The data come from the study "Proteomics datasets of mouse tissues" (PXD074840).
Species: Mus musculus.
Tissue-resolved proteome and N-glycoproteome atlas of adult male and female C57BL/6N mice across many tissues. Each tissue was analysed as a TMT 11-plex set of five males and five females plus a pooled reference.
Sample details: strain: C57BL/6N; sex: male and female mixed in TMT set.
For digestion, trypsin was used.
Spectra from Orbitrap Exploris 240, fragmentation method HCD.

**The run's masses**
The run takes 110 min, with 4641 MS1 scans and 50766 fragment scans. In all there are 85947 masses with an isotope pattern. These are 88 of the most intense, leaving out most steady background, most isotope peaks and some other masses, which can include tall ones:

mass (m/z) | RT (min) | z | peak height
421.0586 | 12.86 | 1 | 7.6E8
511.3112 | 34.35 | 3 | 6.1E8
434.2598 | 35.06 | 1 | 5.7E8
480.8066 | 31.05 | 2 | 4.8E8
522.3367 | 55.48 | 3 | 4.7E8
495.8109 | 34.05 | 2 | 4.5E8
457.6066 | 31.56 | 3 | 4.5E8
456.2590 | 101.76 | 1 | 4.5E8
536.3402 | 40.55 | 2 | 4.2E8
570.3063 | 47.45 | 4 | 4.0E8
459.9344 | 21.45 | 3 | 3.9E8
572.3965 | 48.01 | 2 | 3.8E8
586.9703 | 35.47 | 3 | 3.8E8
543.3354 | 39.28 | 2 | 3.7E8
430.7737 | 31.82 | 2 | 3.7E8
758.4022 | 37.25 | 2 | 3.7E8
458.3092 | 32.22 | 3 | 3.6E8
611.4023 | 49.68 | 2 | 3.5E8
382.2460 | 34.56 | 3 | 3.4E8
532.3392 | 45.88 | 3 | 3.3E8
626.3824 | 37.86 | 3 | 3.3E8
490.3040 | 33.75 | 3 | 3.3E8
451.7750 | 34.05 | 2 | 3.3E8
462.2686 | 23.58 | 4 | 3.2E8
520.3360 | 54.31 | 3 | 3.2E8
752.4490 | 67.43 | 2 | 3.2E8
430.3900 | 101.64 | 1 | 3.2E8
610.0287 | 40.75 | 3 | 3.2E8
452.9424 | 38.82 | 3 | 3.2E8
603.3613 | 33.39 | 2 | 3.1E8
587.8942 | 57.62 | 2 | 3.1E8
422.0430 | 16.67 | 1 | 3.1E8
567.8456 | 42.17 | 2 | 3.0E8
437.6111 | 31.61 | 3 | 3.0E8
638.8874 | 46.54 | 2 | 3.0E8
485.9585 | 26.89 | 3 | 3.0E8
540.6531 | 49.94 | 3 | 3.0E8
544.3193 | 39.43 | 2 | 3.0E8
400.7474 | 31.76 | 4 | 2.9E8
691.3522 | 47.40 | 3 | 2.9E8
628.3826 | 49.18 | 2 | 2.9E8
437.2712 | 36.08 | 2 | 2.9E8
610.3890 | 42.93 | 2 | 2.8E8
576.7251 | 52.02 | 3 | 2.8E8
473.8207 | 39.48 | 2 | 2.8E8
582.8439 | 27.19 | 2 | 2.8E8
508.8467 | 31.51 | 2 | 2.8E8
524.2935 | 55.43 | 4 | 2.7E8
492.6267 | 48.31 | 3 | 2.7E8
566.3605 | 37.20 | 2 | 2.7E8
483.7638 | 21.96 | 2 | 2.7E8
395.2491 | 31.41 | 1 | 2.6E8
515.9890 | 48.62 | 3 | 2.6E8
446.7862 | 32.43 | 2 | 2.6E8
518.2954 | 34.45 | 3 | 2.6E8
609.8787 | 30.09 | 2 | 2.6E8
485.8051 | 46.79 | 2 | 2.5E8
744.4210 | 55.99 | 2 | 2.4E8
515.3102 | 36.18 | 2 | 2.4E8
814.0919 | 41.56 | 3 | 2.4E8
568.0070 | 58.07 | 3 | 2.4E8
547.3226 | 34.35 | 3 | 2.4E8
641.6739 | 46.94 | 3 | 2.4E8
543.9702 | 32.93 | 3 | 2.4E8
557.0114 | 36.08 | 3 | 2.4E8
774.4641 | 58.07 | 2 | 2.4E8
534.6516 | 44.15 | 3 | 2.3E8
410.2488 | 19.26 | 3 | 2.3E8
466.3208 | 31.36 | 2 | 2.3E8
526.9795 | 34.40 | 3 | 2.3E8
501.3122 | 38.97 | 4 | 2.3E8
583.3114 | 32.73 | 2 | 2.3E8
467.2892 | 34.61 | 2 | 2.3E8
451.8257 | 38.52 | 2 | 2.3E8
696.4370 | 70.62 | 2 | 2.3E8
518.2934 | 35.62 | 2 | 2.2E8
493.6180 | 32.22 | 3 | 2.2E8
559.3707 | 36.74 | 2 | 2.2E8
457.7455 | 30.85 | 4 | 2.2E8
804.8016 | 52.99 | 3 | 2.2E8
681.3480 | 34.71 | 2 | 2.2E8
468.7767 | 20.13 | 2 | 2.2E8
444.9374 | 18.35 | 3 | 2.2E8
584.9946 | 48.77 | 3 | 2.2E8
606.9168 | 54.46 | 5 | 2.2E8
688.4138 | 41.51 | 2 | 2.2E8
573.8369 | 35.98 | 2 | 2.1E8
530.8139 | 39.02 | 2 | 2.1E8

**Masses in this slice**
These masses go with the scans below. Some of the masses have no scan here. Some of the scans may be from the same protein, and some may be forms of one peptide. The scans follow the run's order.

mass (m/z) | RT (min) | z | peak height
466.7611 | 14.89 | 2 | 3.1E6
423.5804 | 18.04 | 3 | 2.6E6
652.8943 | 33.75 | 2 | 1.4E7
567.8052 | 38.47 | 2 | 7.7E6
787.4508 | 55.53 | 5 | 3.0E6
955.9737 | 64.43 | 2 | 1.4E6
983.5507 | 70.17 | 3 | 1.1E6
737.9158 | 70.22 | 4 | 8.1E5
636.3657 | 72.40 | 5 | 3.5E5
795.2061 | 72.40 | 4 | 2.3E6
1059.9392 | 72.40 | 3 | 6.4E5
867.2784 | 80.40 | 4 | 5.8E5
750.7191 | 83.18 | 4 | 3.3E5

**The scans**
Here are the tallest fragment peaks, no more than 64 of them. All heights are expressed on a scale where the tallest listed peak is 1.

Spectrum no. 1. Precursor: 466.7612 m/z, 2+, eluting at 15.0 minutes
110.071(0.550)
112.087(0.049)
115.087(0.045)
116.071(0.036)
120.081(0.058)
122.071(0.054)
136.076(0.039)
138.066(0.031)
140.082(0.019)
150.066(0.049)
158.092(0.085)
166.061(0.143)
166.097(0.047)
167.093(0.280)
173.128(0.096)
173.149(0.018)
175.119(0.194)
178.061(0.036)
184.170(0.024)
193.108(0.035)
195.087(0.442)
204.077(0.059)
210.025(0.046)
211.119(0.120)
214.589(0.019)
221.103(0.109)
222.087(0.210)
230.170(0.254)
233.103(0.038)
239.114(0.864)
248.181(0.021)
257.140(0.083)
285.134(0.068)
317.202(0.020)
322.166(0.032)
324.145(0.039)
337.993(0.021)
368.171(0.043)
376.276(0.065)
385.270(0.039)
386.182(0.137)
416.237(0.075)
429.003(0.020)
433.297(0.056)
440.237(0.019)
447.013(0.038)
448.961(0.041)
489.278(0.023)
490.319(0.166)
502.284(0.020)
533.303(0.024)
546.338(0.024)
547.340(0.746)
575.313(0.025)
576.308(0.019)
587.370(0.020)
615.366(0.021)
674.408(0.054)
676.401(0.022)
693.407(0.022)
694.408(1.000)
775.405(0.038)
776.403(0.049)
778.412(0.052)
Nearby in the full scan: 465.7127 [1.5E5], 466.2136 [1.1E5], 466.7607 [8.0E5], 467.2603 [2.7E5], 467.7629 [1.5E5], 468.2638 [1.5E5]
Sequences that fit:
1) THFGGGK(tmt) - 99%
Assignments:
110.071(0.550) <imm. H>
112.087(0.049) <n/a>
115.087(0.045) <n/a>
116.071(0.036) <n/a>
120.081(0.058) <imm. F>
122.071(0.054) <n/a>
136.076(0.039) <n/a>
138.066(0.031) <n/a>
140.082(0.019) <n/a>
150.066(0.049) <n/a>
158.092(0.085) <n/a>
166.061(0.143) <n/a>
166.097(0.047) <n/a>
167.093(0.280) <n/a>
173.128(0.096) <n/a>
173.149(0.018) <n/a>
175.119(0.194) <n/a>
178.061(0.036) <n/a>
184.170(0.024) <n/a>
193.108(0.035) <n/a>
195.087(0.442) <n/a>
204.077(0.059) <n/a>
210.025(0.046) <n/a>
211.119(0.120) <a2>
214.589(0.019) <n/a>
221.103(0.109) <b2-H2O>
222.087(0.210) <n/a>
230.170(0.254) <whole tag>
233.103(0.038) <n/a>
239.114(0.864) <b2>
248.181(0.021) <n/a>
257.140(0.083) <internal HF-CO>
285.134(0.068) <internal HF>
317.202(0.020) <n/a>
322.166(0.032) <n/a>
324.145(0.039) <n/a>
337.993(0.021) <n/a>
368.171(0.043) <b3-H2O>
376.276(0.065) <y1>
385.270(0.039) <n/a>
386.182(0.137) <b3>
416.237(0.075) <y6++>
429.003(0.020) <n/a>
433.297(0.056) <y2>
440.237(0.019) <n/a>
447.013(0.038) <n/a>
448.961(0.041) <n/a>
489.278(0.023) <n/a>
490.319(0.166) <y3>
502.284(0.020) <n/a>
533.303(0.024) <n/a>
546.338(0.024) <n/a>
547.340(0.746) <y4>
575.313(0.025) <n/a>
576.308(0.019) <n/a>
587.370(0.020) <n/a>
615.366(0.021) <n/a>
674.408(0.054) <n/a>
676.401(0.022) <n/a>
693.407(0.022) <n/a>
694.408(1.000) <y5>
775.405(0.038) <n/a>
776.403(0.049) <n/a>
778.412(0.052) <n/a>

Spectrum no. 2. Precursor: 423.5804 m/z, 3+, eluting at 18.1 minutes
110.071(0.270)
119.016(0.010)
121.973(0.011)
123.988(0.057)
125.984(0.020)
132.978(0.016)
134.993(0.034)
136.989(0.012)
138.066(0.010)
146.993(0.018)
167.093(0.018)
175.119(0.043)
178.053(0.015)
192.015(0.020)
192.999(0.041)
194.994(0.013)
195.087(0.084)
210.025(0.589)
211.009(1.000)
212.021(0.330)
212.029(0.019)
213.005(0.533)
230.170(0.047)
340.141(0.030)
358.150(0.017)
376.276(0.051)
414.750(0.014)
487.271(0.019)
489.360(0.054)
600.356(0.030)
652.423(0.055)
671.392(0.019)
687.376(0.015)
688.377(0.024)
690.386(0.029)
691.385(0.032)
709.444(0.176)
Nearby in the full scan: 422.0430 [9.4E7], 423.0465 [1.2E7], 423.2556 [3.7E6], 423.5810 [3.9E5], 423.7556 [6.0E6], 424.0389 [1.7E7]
Sequences that fit:
1) (tmt)-ENSGYLK(tmt) - 90%
Assignments:
110.071(0.270) <n/a>
119.016(0.010) <n/a>
121.973(0.011) <n/a>
123.988(0.057) <n/a>
125.984(0.020) <n/a>
132.978(0.016) <n/a>
134.993(0.034) <n/a>
136.989(0.012) <n/a>
138.066(0.010) <n/a>
146.993(0.018) <n/a>
167.093(0.018) <n/a>
175.119(0.043) <n/a>
178.053(0.015) <n/a>
192.015(0.020) <n/a>
192.999(0.041) <n/a>
194.994(0.013) <n/a>
195.087(0.084) <n/a>
210.025(0.589) <n/a>
211.009(1.000) <n/a>
212.021(0.330) <n/a>
212.029(0.019) <n/a>
213.005(0.533) <n/a>
230.170(0.047) <whole tag>
340.141(0.030) <n/a>
358.150(0.017) <n/a>
376.276(0.051) <y1>
414.750(0.014) <n/a>
487.271(0.019) <n/a>
489.360(0.054) <y2>
600.356(0.030) <n/a>
652.423(0.055) <y3>
671.392(0.019) <n/a>
687.376(0.015) <n/a>
688.377(0.024) <n/a>
690.386(0.029) <n/a>
691.385(0.032) <n/a>
709.444(0.176) <y4>

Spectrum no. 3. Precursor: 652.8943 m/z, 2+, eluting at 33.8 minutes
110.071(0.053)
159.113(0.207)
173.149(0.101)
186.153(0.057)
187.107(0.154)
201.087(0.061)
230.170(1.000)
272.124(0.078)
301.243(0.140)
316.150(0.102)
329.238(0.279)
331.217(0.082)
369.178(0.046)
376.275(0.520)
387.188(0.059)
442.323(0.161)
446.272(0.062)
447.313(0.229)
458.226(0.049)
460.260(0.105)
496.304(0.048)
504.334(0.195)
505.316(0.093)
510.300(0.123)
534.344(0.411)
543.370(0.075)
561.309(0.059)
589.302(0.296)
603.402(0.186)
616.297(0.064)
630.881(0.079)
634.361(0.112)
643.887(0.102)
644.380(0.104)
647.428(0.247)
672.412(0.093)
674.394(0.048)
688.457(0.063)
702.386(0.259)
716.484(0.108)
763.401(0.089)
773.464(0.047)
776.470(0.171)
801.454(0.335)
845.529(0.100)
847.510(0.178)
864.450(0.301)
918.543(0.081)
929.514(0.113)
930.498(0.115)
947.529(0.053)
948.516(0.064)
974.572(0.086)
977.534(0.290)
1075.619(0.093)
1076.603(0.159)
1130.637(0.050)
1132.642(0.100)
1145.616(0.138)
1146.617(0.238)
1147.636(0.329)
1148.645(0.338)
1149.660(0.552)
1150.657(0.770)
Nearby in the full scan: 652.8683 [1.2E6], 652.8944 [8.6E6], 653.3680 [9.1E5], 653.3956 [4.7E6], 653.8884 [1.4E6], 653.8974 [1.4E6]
Sequences that fit:
1) (tmt)-TEEIVQK(tmt) - 99%
Assignments:
110.071(0.053) <n/a>
159.113(0.207) <n/a>
173.149(0.101) <n/a>
186.153(0.057) <n/a>
187.107(0.154) <n/a>
201.087(0.061) <n/a>
230.170(1.000) <whole tag>
272.124(0.078) <n/a>
301.243(0.140) <n/a>
316.150(0.102) <n/a>
329.238(0.279) <n/a>
331.217(0.082) <b1>
369.178(0.046) <n/a>
376.275(0.520) <y1>
387.188(0.059) <n/a>
442.323(0.161) <n/a>
446.272(0.062) <n/a>
447.313(0.229) <n/a>
458.226(0.049) <n/a>
460.260(0.105) <b2>
496.304(0.048) <n/a>
504.334(0.195) <y2>
505.316(0.093) <n/a>
510.300(0.123) <n/a>
534.344(0.411) <n/a>
543.370(0.075) <n/a>
561.309(0.059) <a3>
589.302(0.296) <b3>
603.402(0.186) <y3>
616.297(0.064) <n/a>
630.881(0.079) <n/a>
634.361(0.112) <n/a>
643.887(0.102) <prec-H2O++>
644.380(0.104) <prec-NH3++>
647.428(0.247) <n/a>
672.412(0.093) <n/a>
674.394(0.048) <a4>
688.457(0.063) <n/a>
702.386(0.259) <b4>
716.484(0.108) <y4>
763.401(0.089) <n/a>
773.464(0.047) <a5>
776.470(0.171) <n/a>
801.454(0.335) <b5>
845.529(0.100) <y5>
847.510(0.178) <n/a>
864.450(0.301) <n/a>
918.543(0.081) <n/a>
929.514(0.113) <b6>
930.498(0.115) <n/a>
947.529(0.053) <n/a>
948.516(0.064) <n/a>
974.572(0.086) <y6>
977.534(0.290) <n/a>
1075.619(0.093) <n/a>
1076.603(0.159) <n/a>
1130.637(0.050) <n/a>
1132.642(0.100) <n/a>
1145.616(0.138) <n/a>
1146.617(0.238) <n/a>
1147.636(0.329) <n/a>
1148.645(0.338) <n/a>
1149.660(0.552) <n/a>
1150.657(0.770) <n/a>
Probable co-eluting peptide: (tmt)-VITEEEK(tmt) [z=2] - 442.323 b2, 505.316 y2, 543.370 b3, 634.361 y3, 672.412 b4, 763.401 y4, 864.450 y5, 930.498 b6, 977.534 y6

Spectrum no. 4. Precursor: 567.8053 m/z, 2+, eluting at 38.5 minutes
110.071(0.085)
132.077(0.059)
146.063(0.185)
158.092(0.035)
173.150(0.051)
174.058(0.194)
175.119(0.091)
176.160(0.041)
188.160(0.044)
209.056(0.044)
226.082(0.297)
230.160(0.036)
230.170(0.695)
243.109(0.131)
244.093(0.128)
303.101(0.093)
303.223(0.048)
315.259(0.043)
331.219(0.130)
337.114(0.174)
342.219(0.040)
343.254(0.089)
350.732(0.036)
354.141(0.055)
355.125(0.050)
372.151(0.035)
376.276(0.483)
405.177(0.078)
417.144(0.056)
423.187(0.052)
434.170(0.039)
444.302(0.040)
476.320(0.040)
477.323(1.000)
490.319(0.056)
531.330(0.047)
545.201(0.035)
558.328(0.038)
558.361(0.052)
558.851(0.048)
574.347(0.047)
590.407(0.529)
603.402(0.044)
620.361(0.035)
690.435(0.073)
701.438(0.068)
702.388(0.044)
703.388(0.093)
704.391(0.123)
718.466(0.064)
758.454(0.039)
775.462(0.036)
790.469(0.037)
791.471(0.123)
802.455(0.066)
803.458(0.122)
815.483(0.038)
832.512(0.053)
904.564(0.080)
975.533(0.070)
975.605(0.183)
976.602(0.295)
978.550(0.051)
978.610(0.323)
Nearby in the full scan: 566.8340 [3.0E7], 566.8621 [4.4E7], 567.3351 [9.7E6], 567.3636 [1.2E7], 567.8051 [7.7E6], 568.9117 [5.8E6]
Sequences that fit:
1) (ac)-MENQLTK(tmt) - 99%
Assignments:
110.071(0.085) <n/a>
132.077(0.059) <n/a>
146.063(0.185) <a1>
158.092(0.035) <n/a>
173.150(0.051) <n/a>
174.058(0.194) <b1>
175.119(0.091) <n/a>
176.160(0.041) <n/a>
188.160(0.044) <n/a>
209.056(0.044) <n/a>
226.082(0.297) <n/a>
230.160(0.036) <n/a>
230.170(0.695) <whole tag>
243.109(0.131) <n/a>
244.093(0.128) <n/a>
303.101(0.093) <b2>
303.223(0.048) <n/a>
315.259(0.043) <n/a>
331.219(0.130) <n/a>
337.114(0.174) <n/a>
342.219(0.040) <n/a>
343.254(0.089) <n/a>
350.732(0.036) <y4-H2O++>
354.141(0.055) <internal ENQ-H2O>
355.125(0.050) <n/a>
372.151(0.035) <internal ENQ>
376.276(0.483) <y1>
405.177(0.078) <n/a>
417.144(0.056) <b3>
423.187(0.052) <n/a>
434.170(0.039) <n/a>
444.302(0.040) <n/a>
476.320(0.040) <n/a>
477.323(1.000) <y2>
490.319(0.056) <n/a>
531.330(0.047) <n/a>
545.201(0.035) <b4>
558.328(0.038) <n/a>
558.361(0.052) <n/a>
558.851(0.048) <n/a>
574.347(0.047) <n/a>
590.407(0.529) <y3>
603.402(0.044) <n/a>
620.361(0.035) <n/a>
690.435(0.073) <n/a>
701.438(0.068) <y4-NH3>
702.388(0.044) <n/a>
703.388(0.093) <n/a>
704.391(0.123) <n/a>
718.466(0.064) <y4>
758.454(0.039) <n/a>
775.462(0.036) <n/a>
790.469(0.037) <n/a>
791.471(0.123) <n/a>
802.455(0.066) <n/a>
803.458(0.122) <n/a>
815.483(0.038) <y5-NH3>
832.512(0.053) <y5>
904.564(0.080) <n/a>
975.533(0.070) <n/a>
975.605(0.183) <n/a>
976.602(0.295) <n/a>
978.550(0.051) <n/a>
978.610(0.323) <n/a>

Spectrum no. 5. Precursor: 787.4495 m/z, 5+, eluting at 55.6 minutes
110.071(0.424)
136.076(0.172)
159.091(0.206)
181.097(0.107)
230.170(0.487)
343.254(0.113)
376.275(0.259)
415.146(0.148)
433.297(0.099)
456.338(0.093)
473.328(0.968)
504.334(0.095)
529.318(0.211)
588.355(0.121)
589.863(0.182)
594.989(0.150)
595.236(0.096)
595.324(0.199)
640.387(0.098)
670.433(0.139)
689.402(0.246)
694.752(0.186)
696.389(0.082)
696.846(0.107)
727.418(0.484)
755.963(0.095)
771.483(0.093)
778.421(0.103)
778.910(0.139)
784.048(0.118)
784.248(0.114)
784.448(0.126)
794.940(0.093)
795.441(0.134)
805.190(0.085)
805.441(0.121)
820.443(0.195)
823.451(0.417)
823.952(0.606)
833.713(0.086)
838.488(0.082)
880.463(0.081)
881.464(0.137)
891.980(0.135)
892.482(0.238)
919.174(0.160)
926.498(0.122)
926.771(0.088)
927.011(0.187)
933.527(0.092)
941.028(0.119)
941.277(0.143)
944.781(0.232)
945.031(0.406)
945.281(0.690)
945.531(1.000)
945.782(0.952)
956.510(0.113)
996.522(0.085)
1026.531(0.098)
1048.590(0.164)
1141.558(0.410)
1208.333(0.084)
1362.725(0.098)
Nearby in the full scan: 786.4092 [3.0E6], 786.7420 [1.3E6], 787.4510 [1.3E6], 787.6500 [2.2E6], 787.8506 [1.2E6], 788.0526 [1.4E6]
Sequences that fit: unassigned

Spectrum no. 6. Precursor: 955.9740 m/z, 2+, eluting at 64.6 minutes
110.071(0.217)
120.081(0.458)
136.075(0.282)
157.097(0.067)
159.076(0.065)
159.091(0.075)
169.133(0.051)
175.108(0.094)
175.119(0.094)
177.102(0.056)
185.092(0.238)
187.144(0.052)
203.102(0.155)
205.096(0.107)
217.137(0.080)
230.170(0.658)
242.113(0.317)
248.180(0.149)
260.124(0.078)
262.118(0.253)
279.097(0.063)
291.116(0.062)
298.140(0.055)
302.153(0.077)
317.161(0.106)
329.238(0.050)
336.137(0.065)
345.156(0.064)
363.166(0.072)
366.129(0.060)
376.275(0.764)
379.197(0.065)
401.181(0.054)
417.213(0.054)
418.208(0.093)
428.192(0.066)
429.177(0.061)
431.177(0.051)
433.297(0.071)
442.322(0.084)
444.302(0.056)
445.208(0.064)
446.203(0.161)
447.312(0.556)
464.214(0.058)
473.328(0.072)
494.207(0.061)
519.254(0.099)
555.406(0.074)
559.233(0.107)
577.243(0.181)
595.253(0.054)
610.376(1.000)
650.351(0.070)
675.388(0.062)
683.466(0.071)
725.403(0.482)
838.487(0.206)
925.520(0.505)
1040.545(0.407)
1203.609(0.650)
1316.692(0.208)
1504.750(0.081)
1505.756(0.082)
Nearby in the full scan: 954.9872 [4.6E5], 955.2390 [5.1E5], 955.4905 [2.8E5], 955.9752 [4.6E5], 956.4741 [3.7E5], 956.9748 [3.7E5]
Sequences that fit:
1) TTGFGMIYDSLDYAK(tmt) - 99%
Assignments:
110.071(0.217) <n/a>
120.081(0.458) <imm. F>
136.075(0.282) <imm. Y>
157.097(0.067) <n/a>
159.076(0.065) <internal TG>
159.091(0.075) <n/a>
169.133(0.051) <n/a>
175.108(0.094) <a2>
175.119(0.094) <n/a>
177.102(0.056) <internal GF-CO>
185.092(0.238) <b2-H2O>
187.144(0.052) <n/a>
203.102(0.155) <b2>
205.096(0.107) <internal GF>
217.137(0.080) <n/a>
230.170(0.658) <whole tag>
242.113(0.317) <b3-H2O>
248.180(0.149) <n/a>
260.124(0.078) <b3>
262.118(0.253) <internal GFG>
279.097(0.063) <internal YD>
291.116(0.062) <n/a>
298.140(0.055) <n/a>
302.153(0.077) <internal GMI>
317.161(0.106) <n/a>
329.238(0.050) <n/a>
336.137(0.065) <internal FGM>
345.156(0.064) <n/a>
363.166(0.072) <internal TGFG>
366.129(0.060) <internal YDS>
376.275(0.764) <y1>
379.197(0.065) <n/a>
401.181(0.054) <n/a>
417.213(0.054) <n/a>
418.208(0.093) <n/a>
428.192(0.066) <n/a>
429.177(0.061) <n/a>
431.177(0.051) <internal DSLD>
433.297(0.071) <n/a>
442.322(0.084) <n/a>
444.302(0.056) <n/a>
445.208(0.064) <n/a>
446.203(0.161) <b5-H2O>
447.312(0.556) <y2>
464.214(0.058) <b5>
473.328(0.072) <n/a>
494.207(0.061) <n/a>
519.254(0.099) <n/a>
555.406(0.074) <n/a>
559.233(0.107) <n/a>
577.243(0.181) <b6-H2O>
595.253(0.054) <b6>
610.376(1.000) <y3>
650.351(0.070) <n/a>
675.388(0.062) <n/a>
683.466(0.071) <n/a>
725.403(0.482) <y4>
838.487(0.206) <y5>
925.520(0.505) <y6>
1040.545(0.407) <y7>
1203.609(0.650) <y8>
1316.692(0.208) <y9>
1504.750(0.081) <y11>
1505.756(0.082) <y11 13C>

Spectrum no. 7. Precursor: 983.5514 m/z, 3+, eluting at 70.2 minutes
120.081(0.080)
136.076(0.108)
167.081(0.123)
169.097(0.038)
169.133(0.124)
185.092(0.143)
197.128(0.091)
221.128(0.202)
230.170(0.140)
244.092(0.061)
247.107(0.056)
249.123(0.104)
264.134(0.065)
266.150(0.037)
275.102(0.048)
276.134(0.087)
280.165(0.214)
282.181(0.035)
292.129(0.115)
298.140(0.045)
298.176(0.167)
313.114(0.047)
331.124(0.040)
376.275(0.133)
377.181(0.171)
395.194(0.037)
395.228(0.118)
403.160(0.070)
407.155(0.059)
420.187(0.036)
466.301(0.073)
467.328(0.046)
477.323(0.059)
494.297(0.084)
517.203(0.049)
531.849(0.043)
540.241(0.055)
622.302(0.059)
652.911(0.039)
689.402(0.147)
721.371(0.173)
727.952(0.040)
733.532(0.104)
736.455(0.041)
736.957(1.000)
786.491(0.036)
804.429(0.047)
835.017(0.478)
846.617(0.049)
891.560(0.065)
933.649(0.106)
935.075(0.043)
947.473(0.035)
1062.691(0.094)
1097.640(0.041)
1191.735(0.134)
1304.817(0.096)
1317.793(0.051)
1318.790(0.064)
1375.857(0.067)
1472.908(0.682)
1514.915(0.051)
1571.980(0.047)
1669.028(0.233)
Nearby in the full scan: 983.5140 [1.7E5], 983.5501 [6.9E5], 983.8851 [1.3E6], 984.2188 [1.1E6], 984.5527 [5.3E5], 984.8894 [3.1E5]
Sequences that fit:
1) TFQYQDSLPSLPVPALEESLK(tmt)K(tmt) - 99%
Assignments:
120.081(0.080) <imm. F>
136.076(0.108) <imm. Y>
167.081(0.123) <internal PS-H2O>
169.097(0.038) <internal PA>
169.133(0.124) <internal PV-CO>
185.092(0.143) <internal PS>
197.128(0.091) <internal PV>
221.128(0.202) <a2>
230.170(0.140) <whole tag>
244.092(0.061) <internal QD>
247.107(0.056) <n/a>
249.123(0.104) <b2>
264.134(0.065) <internal QY-CO>
266.150(0.037) <n/a>
275.102(0.048) <n/a>
276.134(0.087) <internal FQ>
280.165(0.214) <internal SLP-H2O>
282.181(0.035) <internal PAL>
292.129(0.115) <internal QY>
298.140(0.045) <n/a>
298.176(0.167) <internal SLP>
313.114(0.047) <internal QDS-H2O>
331.124(0.040) <internal QDS>
376.275(0.133) <y1>
377.181(0.171) <b3>
395.194(0.037) <n/a>
395.228(0.118) <internal PSLP>
403.160(0.070) <n/a>
407.155(0.059) <internal YQD>
420.187(0.036) <internal QYQ>
466.301(0.073) <n/a>
467.328(0.046) <y4++>
477.323(0.059) <n/a>
494.297(0.084) <internal PSLPV>
517.203(0.049) <n/a>
531.849(0.043) <y5++>
540.241(0.055) <b4>
622.302(0.059) <n/a>
652.911(0.039) <y7++>
689.402(0.147) <n/a>
721.371(0.173) <n/a>
727.952(0.040) <y9-H2O++>
733.532(0.104) <y2>
736.455(0.041) <n/a>
736.957(1.000) <y9++>
786.491(0.036) <y10++>
804.429(0.047) <n/a>
835.017(0.478) <y11++>
846.617(0.049) <y3>
891.560(0.065) <y12++>
933.649(0.106) <y4>
935.075(0.043) <y13++>
947.473(0.035) <n/a>
1062.691(0.094) <y5>
1097.640(0.041) <n/a>
1191.735(0.134) <y6>
1304.817(0.096) <y7>
1317.793(0.051) <n/a>
1318.790(0.064) <n/a>
1375.857(0.067) <y8>
1472.908(0.682) <y9>
1514.915(0.051) <n/a>
1571.980(0.047) <y10>
1669.028(0.233) <y11>

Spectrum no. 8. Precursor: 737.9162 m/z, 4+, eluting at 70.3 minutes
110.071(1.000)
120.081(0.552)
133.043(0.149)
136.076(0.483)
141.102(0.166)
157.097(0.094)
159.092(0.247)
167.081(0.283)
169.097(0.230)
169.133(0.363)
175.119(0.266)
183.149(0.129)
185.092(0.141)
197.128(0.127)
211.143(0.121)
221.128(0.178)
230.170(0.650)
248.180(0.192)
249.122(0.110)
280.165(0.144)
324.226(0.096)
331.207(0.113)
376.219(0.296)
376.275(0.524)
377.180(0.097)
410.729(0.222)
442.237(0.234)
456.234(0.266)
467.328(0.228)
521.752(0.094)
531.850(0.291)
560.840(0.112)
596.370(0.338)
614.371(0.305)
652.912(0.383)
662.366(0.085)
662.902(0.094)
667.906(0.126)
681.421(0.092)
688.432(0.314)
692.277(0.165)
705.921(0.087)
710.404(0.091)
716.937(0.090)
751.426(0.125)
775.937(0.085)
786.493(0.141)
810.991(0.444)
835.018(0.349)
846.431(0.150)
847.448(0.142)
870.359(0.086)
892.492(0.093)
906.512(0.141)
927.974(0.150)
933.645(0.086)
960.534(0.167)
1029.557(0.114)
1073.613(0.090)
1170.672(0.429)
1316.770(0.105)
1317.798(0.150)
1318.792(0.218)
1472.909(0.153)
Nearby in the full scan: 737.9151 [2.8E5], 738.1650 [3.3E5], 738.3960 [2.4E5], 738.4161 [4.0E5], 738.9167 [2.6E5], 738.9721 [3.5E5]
Same neutral mass as scan 7, in a different charge state and at about the same time. Shared peaks include that scan's y1, y4, y4++, y5++, y7++, y9, y10++ and y11++.
Sequences that fit:
1) TFQYQDSLPSLPVPALEESLK(tmt)K(tmt) - 99%
Assignments:
110.071(1.000) <n/a>
120.081(0.552) <imm. F>
133.043(0.149) <n/a>
136.076(0.483) <imm. Y>
141.102(0.166) <n/a>
157.097(0.094) <n/a>
159.092(0.247) <n/a>
167.081(0.283) <n/a>
169.097(0.230) <n/a>
169.133(0.363) <n/a>
175.119(0.266) <n/a>
183.149(0.129) <n/a>
185.092(0.141) <n/a>
197.128(0.127) <n/a>
211.143(0.121) <n/a>
221.128(0.178) <a2>
230.170(0.650) <whole tag>
248.180(0.192) <n/a>
249.122(0.110) <b2>
280.165(0.144) <n/a>
324.226(0.096) <n/a>
331.207(0.113) <n/a>
376.219(0.296) <n/a>
376.275(0.524) <y1>
377.180(0.097) <b3>
410.729(0.222) <n/a>
442.237(0.234) <n/a>
456.234(0.266) <n/a>
467.328(0.228) <y4++>
521.752(0.094) <n/a>
531.850(0.291) <y5++>
560.840(0.112) <n/a>
596.370(0.338) <y6++>
614.371(0.305) <n/a>
652.912(0.383) <y7++>
662.366(0.085) <n/a>
662.902(0.094) <n/a>
667.906(0.126) <n/a>
681.421(0.092) <n/a>
688.432(0.314) <y8++>
692.277(0.165) <n/a>
705.921(0.087) <n/a>
710.404(0.091) <n/a>
716.937(0.090) <n/a>
751.426(0.125) <n/a>
775.937(0.085) <n/a>
786.493(0.141) <y10++>
810.991(0.444) <n/a>
835.018(0.349) <y11++>
846.431(0.150) <n/a>
847.448(0.142) <n/a>
870.359(0.086) <b7>
892.492(0.093) <n/a>
906.512(0.141) <n/a>
927.974(0.150) <n/a>
933.645(0.086) <y4>
960.534(0.167) <n/a>
1029.557(0.114) <n/a>
1073.613(0.090) <n/a>
1170.672(0.429) <n/a>
1316.770(0.105) <n/a>
1317.798(0.150) <n/a>
1318.792(0.218) <n/a>
1472.909(0.153) <y9>

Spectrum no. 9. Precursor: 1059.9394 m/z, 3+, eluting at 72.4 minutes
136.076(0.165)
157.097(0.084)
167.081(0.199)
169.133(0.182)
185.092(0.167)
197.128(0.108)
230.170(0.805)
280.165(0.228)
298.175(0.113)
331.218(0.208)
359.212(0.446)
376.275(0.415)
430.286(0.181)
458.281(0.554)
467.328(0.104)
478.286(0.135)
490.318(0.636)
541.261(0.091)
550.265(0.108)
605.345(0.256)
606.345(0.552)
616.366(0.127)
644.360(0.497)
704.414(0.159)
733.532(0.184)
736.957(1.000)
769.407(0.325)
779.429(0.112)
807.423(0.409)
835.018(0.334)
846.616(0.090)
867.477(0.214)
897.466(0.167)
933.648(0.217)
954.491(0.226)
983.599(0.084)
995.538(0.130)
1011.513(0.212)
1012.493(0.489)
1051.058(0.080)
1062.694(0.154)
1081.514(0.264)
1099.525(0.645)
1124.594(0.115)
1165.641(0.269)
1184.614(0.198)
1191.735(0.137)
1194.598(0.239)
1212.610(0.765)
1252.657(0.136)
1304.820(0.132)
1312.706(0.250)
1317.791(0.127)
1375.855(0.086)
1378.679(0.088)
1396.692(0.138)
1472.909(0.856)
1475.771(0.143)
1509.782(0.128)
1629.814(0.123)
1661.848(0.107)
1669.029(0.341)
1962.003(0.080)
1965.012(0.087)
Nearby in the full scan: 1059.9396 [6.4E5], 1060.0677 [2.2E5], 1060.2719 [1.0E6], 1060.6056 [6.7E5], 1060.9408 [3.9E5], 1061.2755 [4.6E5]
Against scan 8, this peptide measures about 229.16 Da heavier. The peaks in common include scan 8's y1, y4, y4++, y9 and y11++. Moved by the same mass: scan 8's b2 to 478.286, b3 to 606.345, b7 to 1099.525.
Sequences that fit:
1) (tmt)-TFQYQDSLPSLPVPALEESLK(tmt)K(tmt) - 99%
Assignments:
136.076(0.165) <imm. Y>
157.097(0.084) <internal PS-CO>
167.081(0.199) <internal PS-H2O>
169.133(0.182) <internal PV-CO>
185.092(0.167) <internal PS>
197.128(0.108) <internal PV>
230.170(0.805) <whole tag>
280.165(0.228) <internal SLP-H2O>
298.175(0.113) <internal SLP>
331.218(0.208) <b1>
359.212(0.446) <n/a>
376.275(0.415) <y1>
430.286(0.181) <n/a>
458.281(0.554) <n/a>
467.328(0.104) <y4++>
478.286(0.135) <b2>
490.318(0.636) <n/a>
541.261(0.091) <n/a>
550.265(0.108) <n/a>
605.345(0.256) <n/a>
606.345(0.552) <b3>
616.366(0.127) <n/a>
644.360(0.497) <n/a>
704.414(0.159) <n/a>
733.532(0.184) <y2>
736.957(1.000) <y9++>
769.407(0.325) <b4>
779.429(0.112) <n/a>
807.423(0.409) <n/a>
835.018(0.334) <y11++>
846.616(0.090) <y3>
867.477(0.214) <n/a>
897.466(0.167) <b5>
933.648(0.217) <y4>
954.491(0.226) <n/a>
983.599(0.084) <y14++>
995.538(0.130) <n/a>
1011.513(0.212) <n/a>
1012.493(0.489) <b6>
1051.058(0.080) <n/a>
1062.694(0.154) <y5>
1081.514(0.264) <b7-H2O>
1099.525(0.645) <b7>
1124.594(0.115) <n/a>
1165.641(0.269) <n/a>
1184.614(0.198) <a8>
1191.735(0.137) <y6>
1194.598(0.239) <b8-H2O>
1212.610(0.765) <b8>
1252.657(0.136) <n/a>
1304.820(0.132) <y7>
1312.706(0.250) <n/a>
1317.791(0.127) <n/a>
1375.855(0.086) <y8>
1378.679(0.088) <b10-H2O>
1396.692(0.138) <b10>
1472.909(0.856) <y9>
1475.771(0.143) <n/a>
1509.782(0.128) <b11>
1629.814(0.123) <n/a>
1661.848(0.107) <n/a>
1669.029(0.341) <y11>
1962.003(0.080) <n/a>
1965.012(0.087) <n/a>

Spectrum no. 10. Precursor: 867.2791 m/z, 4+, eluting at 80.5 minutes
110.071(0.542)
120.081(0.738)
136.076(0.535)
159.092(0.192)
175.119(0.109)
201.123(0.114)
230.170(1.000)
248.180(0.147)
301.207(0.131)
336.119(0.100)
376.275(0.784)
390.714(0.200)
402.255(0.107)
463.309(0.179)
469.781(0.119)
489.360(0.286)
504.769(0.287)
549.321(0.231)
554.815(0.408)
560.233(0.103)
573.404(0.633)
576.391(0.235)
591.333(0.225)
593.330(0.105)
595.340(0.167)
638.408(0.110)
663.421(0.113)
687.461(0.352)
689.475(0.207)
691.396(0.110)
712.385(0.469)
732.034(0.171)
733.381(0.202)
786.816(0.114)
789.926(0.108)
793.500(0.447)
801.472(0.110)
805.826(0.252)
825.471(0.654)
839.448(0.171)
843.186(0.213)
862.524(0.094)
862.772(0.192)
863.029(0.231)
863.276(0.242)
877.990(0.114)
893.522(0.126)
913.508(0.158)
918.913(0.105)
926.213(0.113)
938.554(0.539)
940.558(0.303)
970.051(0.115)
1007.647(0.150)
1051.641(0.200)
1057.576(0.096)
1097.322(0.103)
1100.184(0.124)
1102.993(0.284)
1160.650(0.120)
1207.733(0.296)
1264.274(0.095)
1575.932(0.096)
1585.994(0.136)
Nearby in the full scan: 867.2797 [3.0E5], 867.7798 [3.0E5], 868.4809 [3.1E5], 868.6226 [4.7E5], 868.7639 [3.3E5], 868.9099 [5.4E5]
Sequences that fit:
1) (tmt)-ATFYLLIGSANAAK(tmt)PDLDK(tmt)VISLK(tmt) selected as M+1 - 99%
Assignments:
110.071(0.542) <n/a>
120.081(0.738) <imm. F>
136.076(0.535) <imm. Y>
159.092(0.192) <n/a>
175.119(0.109) <n/a>
201.123(0.114) <internal IS>
230.170(1.000) <whole tag>
248.180(0.147) <n/a>
301.207(0.131) <b1>
336.119(0.100) <n/a>
376.275(0.784) <y1>
390.714(0.200) <n/a>
402.255(0.107) <b2>
463.309(0.179) <n/a>
469.781(0.119) <n/a>
489.360(0.286) <y2>
504.769(0.287) <n/a>
549.321(0.231) <b3>
554.815(0.408) <n/a>
560.233(0.103) <n/a>
573.404(0.633) <y6++>
576.391(0.235) <y3>
591.333(0.225) <n/a>
593.330(0.105) <n/a>
595.340(0.167) <n/a>
638.408(0.110) <n/a>
663.421(0.113) <n/a>
687.461(0.352) <y8++>
689.475(0.207) <y4>
691.396(0.110) <n/a>
712.385(0.469) <b4>
732.034(0.171) <n/a>
733.381(0.202) <n/a>
786.816(0.114) <n/a>
789.926(0.108) <n/a>
793.500(0.447) <y10++>
801.472(0.110) <n/a>
805.826(0.252) <n/a>
825.471(0.654) <b5>
839.448(0.171) <n/a>
843.186(0.213) <y18+++>
862.524(0.094) <prec-H2O++++>
862.772(0.192) <prec-NH3++++>
863.029(0.231) <prec-NH3++++ 13C>
863.276(0.242) <prec-NH3++++ 13C2>
877.990(0.114) <n/a>
893.522(0.126) <n/a>
913.508(0.158) <n/a>
918.913(0.105) <n/a>
926.213(0.113) <b20+++>
938.554(0.539) <b6>
940.558(0.303) <b14++>
970.051(0.115) <n/a>
1007.647(0.150) <y12++>
1051.641(0.200) <b7>
1057.576(0.096) <n/a>
1097.322(0.103) <n/a>
1100.184(0.124) <y14++>
1102.993(0.284) <n/a>
1160.650(0.120) <b18++>
1207.733(0.296) <y17++>
1264.274(0.095) <y18++>
1575.932(0.096) <n/a>
1585.994(0.136) <y10>

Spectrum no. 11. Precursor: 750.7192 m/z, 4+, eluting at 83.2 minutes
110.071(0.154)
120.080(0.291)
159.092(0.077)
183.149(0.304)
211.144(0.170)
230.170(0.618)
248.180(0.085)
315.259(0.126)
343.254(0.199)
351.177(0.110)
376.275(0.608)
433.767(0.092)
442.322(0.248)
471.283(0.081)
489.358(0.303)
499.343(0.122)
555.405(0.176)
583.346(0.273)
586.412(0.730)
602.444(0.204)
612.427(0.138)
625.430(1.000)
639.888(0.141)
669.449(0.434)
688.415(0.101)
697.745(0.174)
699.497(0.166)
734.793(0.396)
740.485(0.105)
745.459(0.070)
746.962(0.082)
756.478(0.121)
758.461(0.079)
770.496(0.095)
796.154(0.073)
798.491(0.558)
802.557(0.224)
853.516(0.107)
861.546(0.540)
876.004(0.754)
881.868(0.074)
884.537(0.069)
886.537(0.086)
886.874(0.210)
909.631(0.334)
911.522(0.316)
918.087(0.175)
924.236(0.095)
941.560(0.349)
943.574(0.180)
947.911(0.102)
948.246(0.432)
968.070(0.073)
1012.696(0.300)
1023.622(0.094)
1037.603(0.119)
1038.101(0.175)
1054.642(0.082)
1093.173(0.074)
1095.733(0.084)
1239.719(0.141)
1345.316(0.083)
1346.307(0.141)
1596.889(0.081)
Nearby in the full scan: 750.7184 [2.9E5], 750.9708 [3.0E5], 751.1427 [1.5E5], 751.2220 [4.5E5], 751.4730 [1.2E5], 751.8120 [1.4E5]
Sequences that fit:
1) (tmt)-LVINEPNRLPLFDAIRPLIPLK(tmt) - 99%
Assignments:
110.071(0.154) <n/a>
120.080(0.291) <imm. F>
159.092(0.077) <n/a>
183.149(0.304) <internal LP-CO>
211.144(0.170) <internal LP>
230.170(0.618) <whole tag>
248.180(0.085) <n/a>
315.259(0.126) <a1>
343.254(0.199) <b1>
351.177(0.110) <n/a>
376.275(0.608) <y1>
433.767(0.092) <n/a>
442.322(0.248) <b2>
471.283(0.081) <n/a>
489.358(0.303) <y2>
499.343(0.122) <n/a>
555.405(0.176) <b3>
583.346(0.273) <b8++>
586.412(0.730) <y3>
602.444(0.204) <n/a>
612.427(0.138) <n/a>
625.430(1.000) <y9++>
639.888(0.141) <b9++>
669.449(0.434) <b4>
688.415(0.101) <b10++>
697.745(0.174) <b16+++>
699.497(0.166) <y4>
734.793(0.396) <y17+++>
740.485(0.105) <n/a>
745.459(0.070) <n/a>
746.962(0.082) <n/a>
756.478(0.121) <y11++>
758.461(0.079) <n/a>
770.496(0.095) <a5>
796.154(0.073) <n/a>
798.491(0.558) <b5>
802.557(0.224) <n/a>
853.516(0.107) <y20+++>
861.546(0.540) <y13++>
876.004(0.754) <b13++>
881.868(0.074) <n/a>
884.537(0.069) <n/a>
886.537(0.086) <y21+++>
886.874(0.210) <y21+++ 13C>
909.631(0.334) <y6>
911.522(0.316) <b14++>
918.087(0.175) <y14++>
924.236(0.095) <n/a>
941.560(0.349) <n/a>
943.574(0.180) <n/a>
947.911(0.102) <n/a>
948.246(0.432) <n/a>
968.070(0.073) <b15++>
1012.696(0.300) <n/a>
1023.622(0.094) <n/a>
1037.603(0.119) <b16-NH3++>
1038.101(0.175) <b16-NH3++ 13C>
1054.642(0.082) <n/a>
1093.173(0.074) <y17-NH3++>
1095.733(0.084) <n/a>
1239.719(0.141) <n/a>
1345.316(0.083) <n/a>
1346.307(0.141) <n/a>
1596.889(0.081) <n/a>
Probable co-eluting peptide: (tmt)-VAVLGASGGIGQPLSLLLK(tmt) [z=3] - 499.343 b3, 602.444 y3, 612.427 b4, 740.485 b6, 802.557 y5, 884.537 b8, 941.560 b9, 1012.696 y7, 1054.642 b10, 1239.719 b12

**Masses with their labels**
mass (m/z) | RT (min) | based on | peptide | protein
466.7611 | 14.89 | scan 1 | THFGGGK(tmt) | Rps24
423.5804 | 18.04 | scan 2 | (tmt)-ENSGYLK(tmt) | Tomm70
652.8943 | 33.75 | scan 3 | (tmt)-TEEIVQK(tmt) | Crot
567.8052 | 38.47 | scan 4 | (ac)-MENQLTK(tmt) | Crot
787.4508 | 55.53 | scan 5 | not assigned | -
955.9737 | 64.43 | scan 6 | TTGFGMIYDSLDYAK(tmt) | Rps24
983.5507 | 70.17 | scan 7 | TFQYQDSLPSLPVPALEESLK(tmt)K(tmt) | Crot
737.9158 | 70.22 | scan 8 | TFQYQDSLPSLPVPALEESLK(tmt)K(tmt) | Crot
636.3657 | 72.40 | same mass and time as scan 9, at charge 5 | (tmt)-TFQYQDSLPSLPVPALEESLK(tmt)K(tmt) | Crot
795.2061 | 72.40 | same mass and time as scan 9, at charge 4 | (tmt)-TFQYQDSLPSLPVPALEESLK(tmt)K(tmt) | Crot
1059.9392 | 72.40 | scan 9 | (tmt)-TFQYQDSLPSLPVPALEESLK(tmt)K(tmt) | Crot
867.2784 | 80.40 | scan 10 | (tmt)-ATFYLLIGSANAAK(tmt)PDLDK(tmt)VISLK(tmt) selected as M+1 | Tomm70
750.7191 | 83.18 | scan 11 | (tmt)-LVINEPNRLPLFDAIRPLIPLK(tmt) | Ush1c

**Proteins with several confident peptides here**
- Scans 1 and 6: 2 peptides of Small ribosomal subunit protein eS24 (Rps24, P62849). These scans cover residues 62-83 of its 133 residues.
- Scans 2 and 10: 2 peptides of Mitochondrial import receptor subunit TOM70 (Tomm70, Q9CZW5). These scans cover residues 297-303 and 339-362 of its 611 residues.
- Scans 3, 4, 7, 8 and 9: 3 peptides of Peroxisomal carnitine O-octanoyltransferase (Crot, Q9DC50). These scans cover residues 1-7, 13-34 and 51-57 of its 612 residues.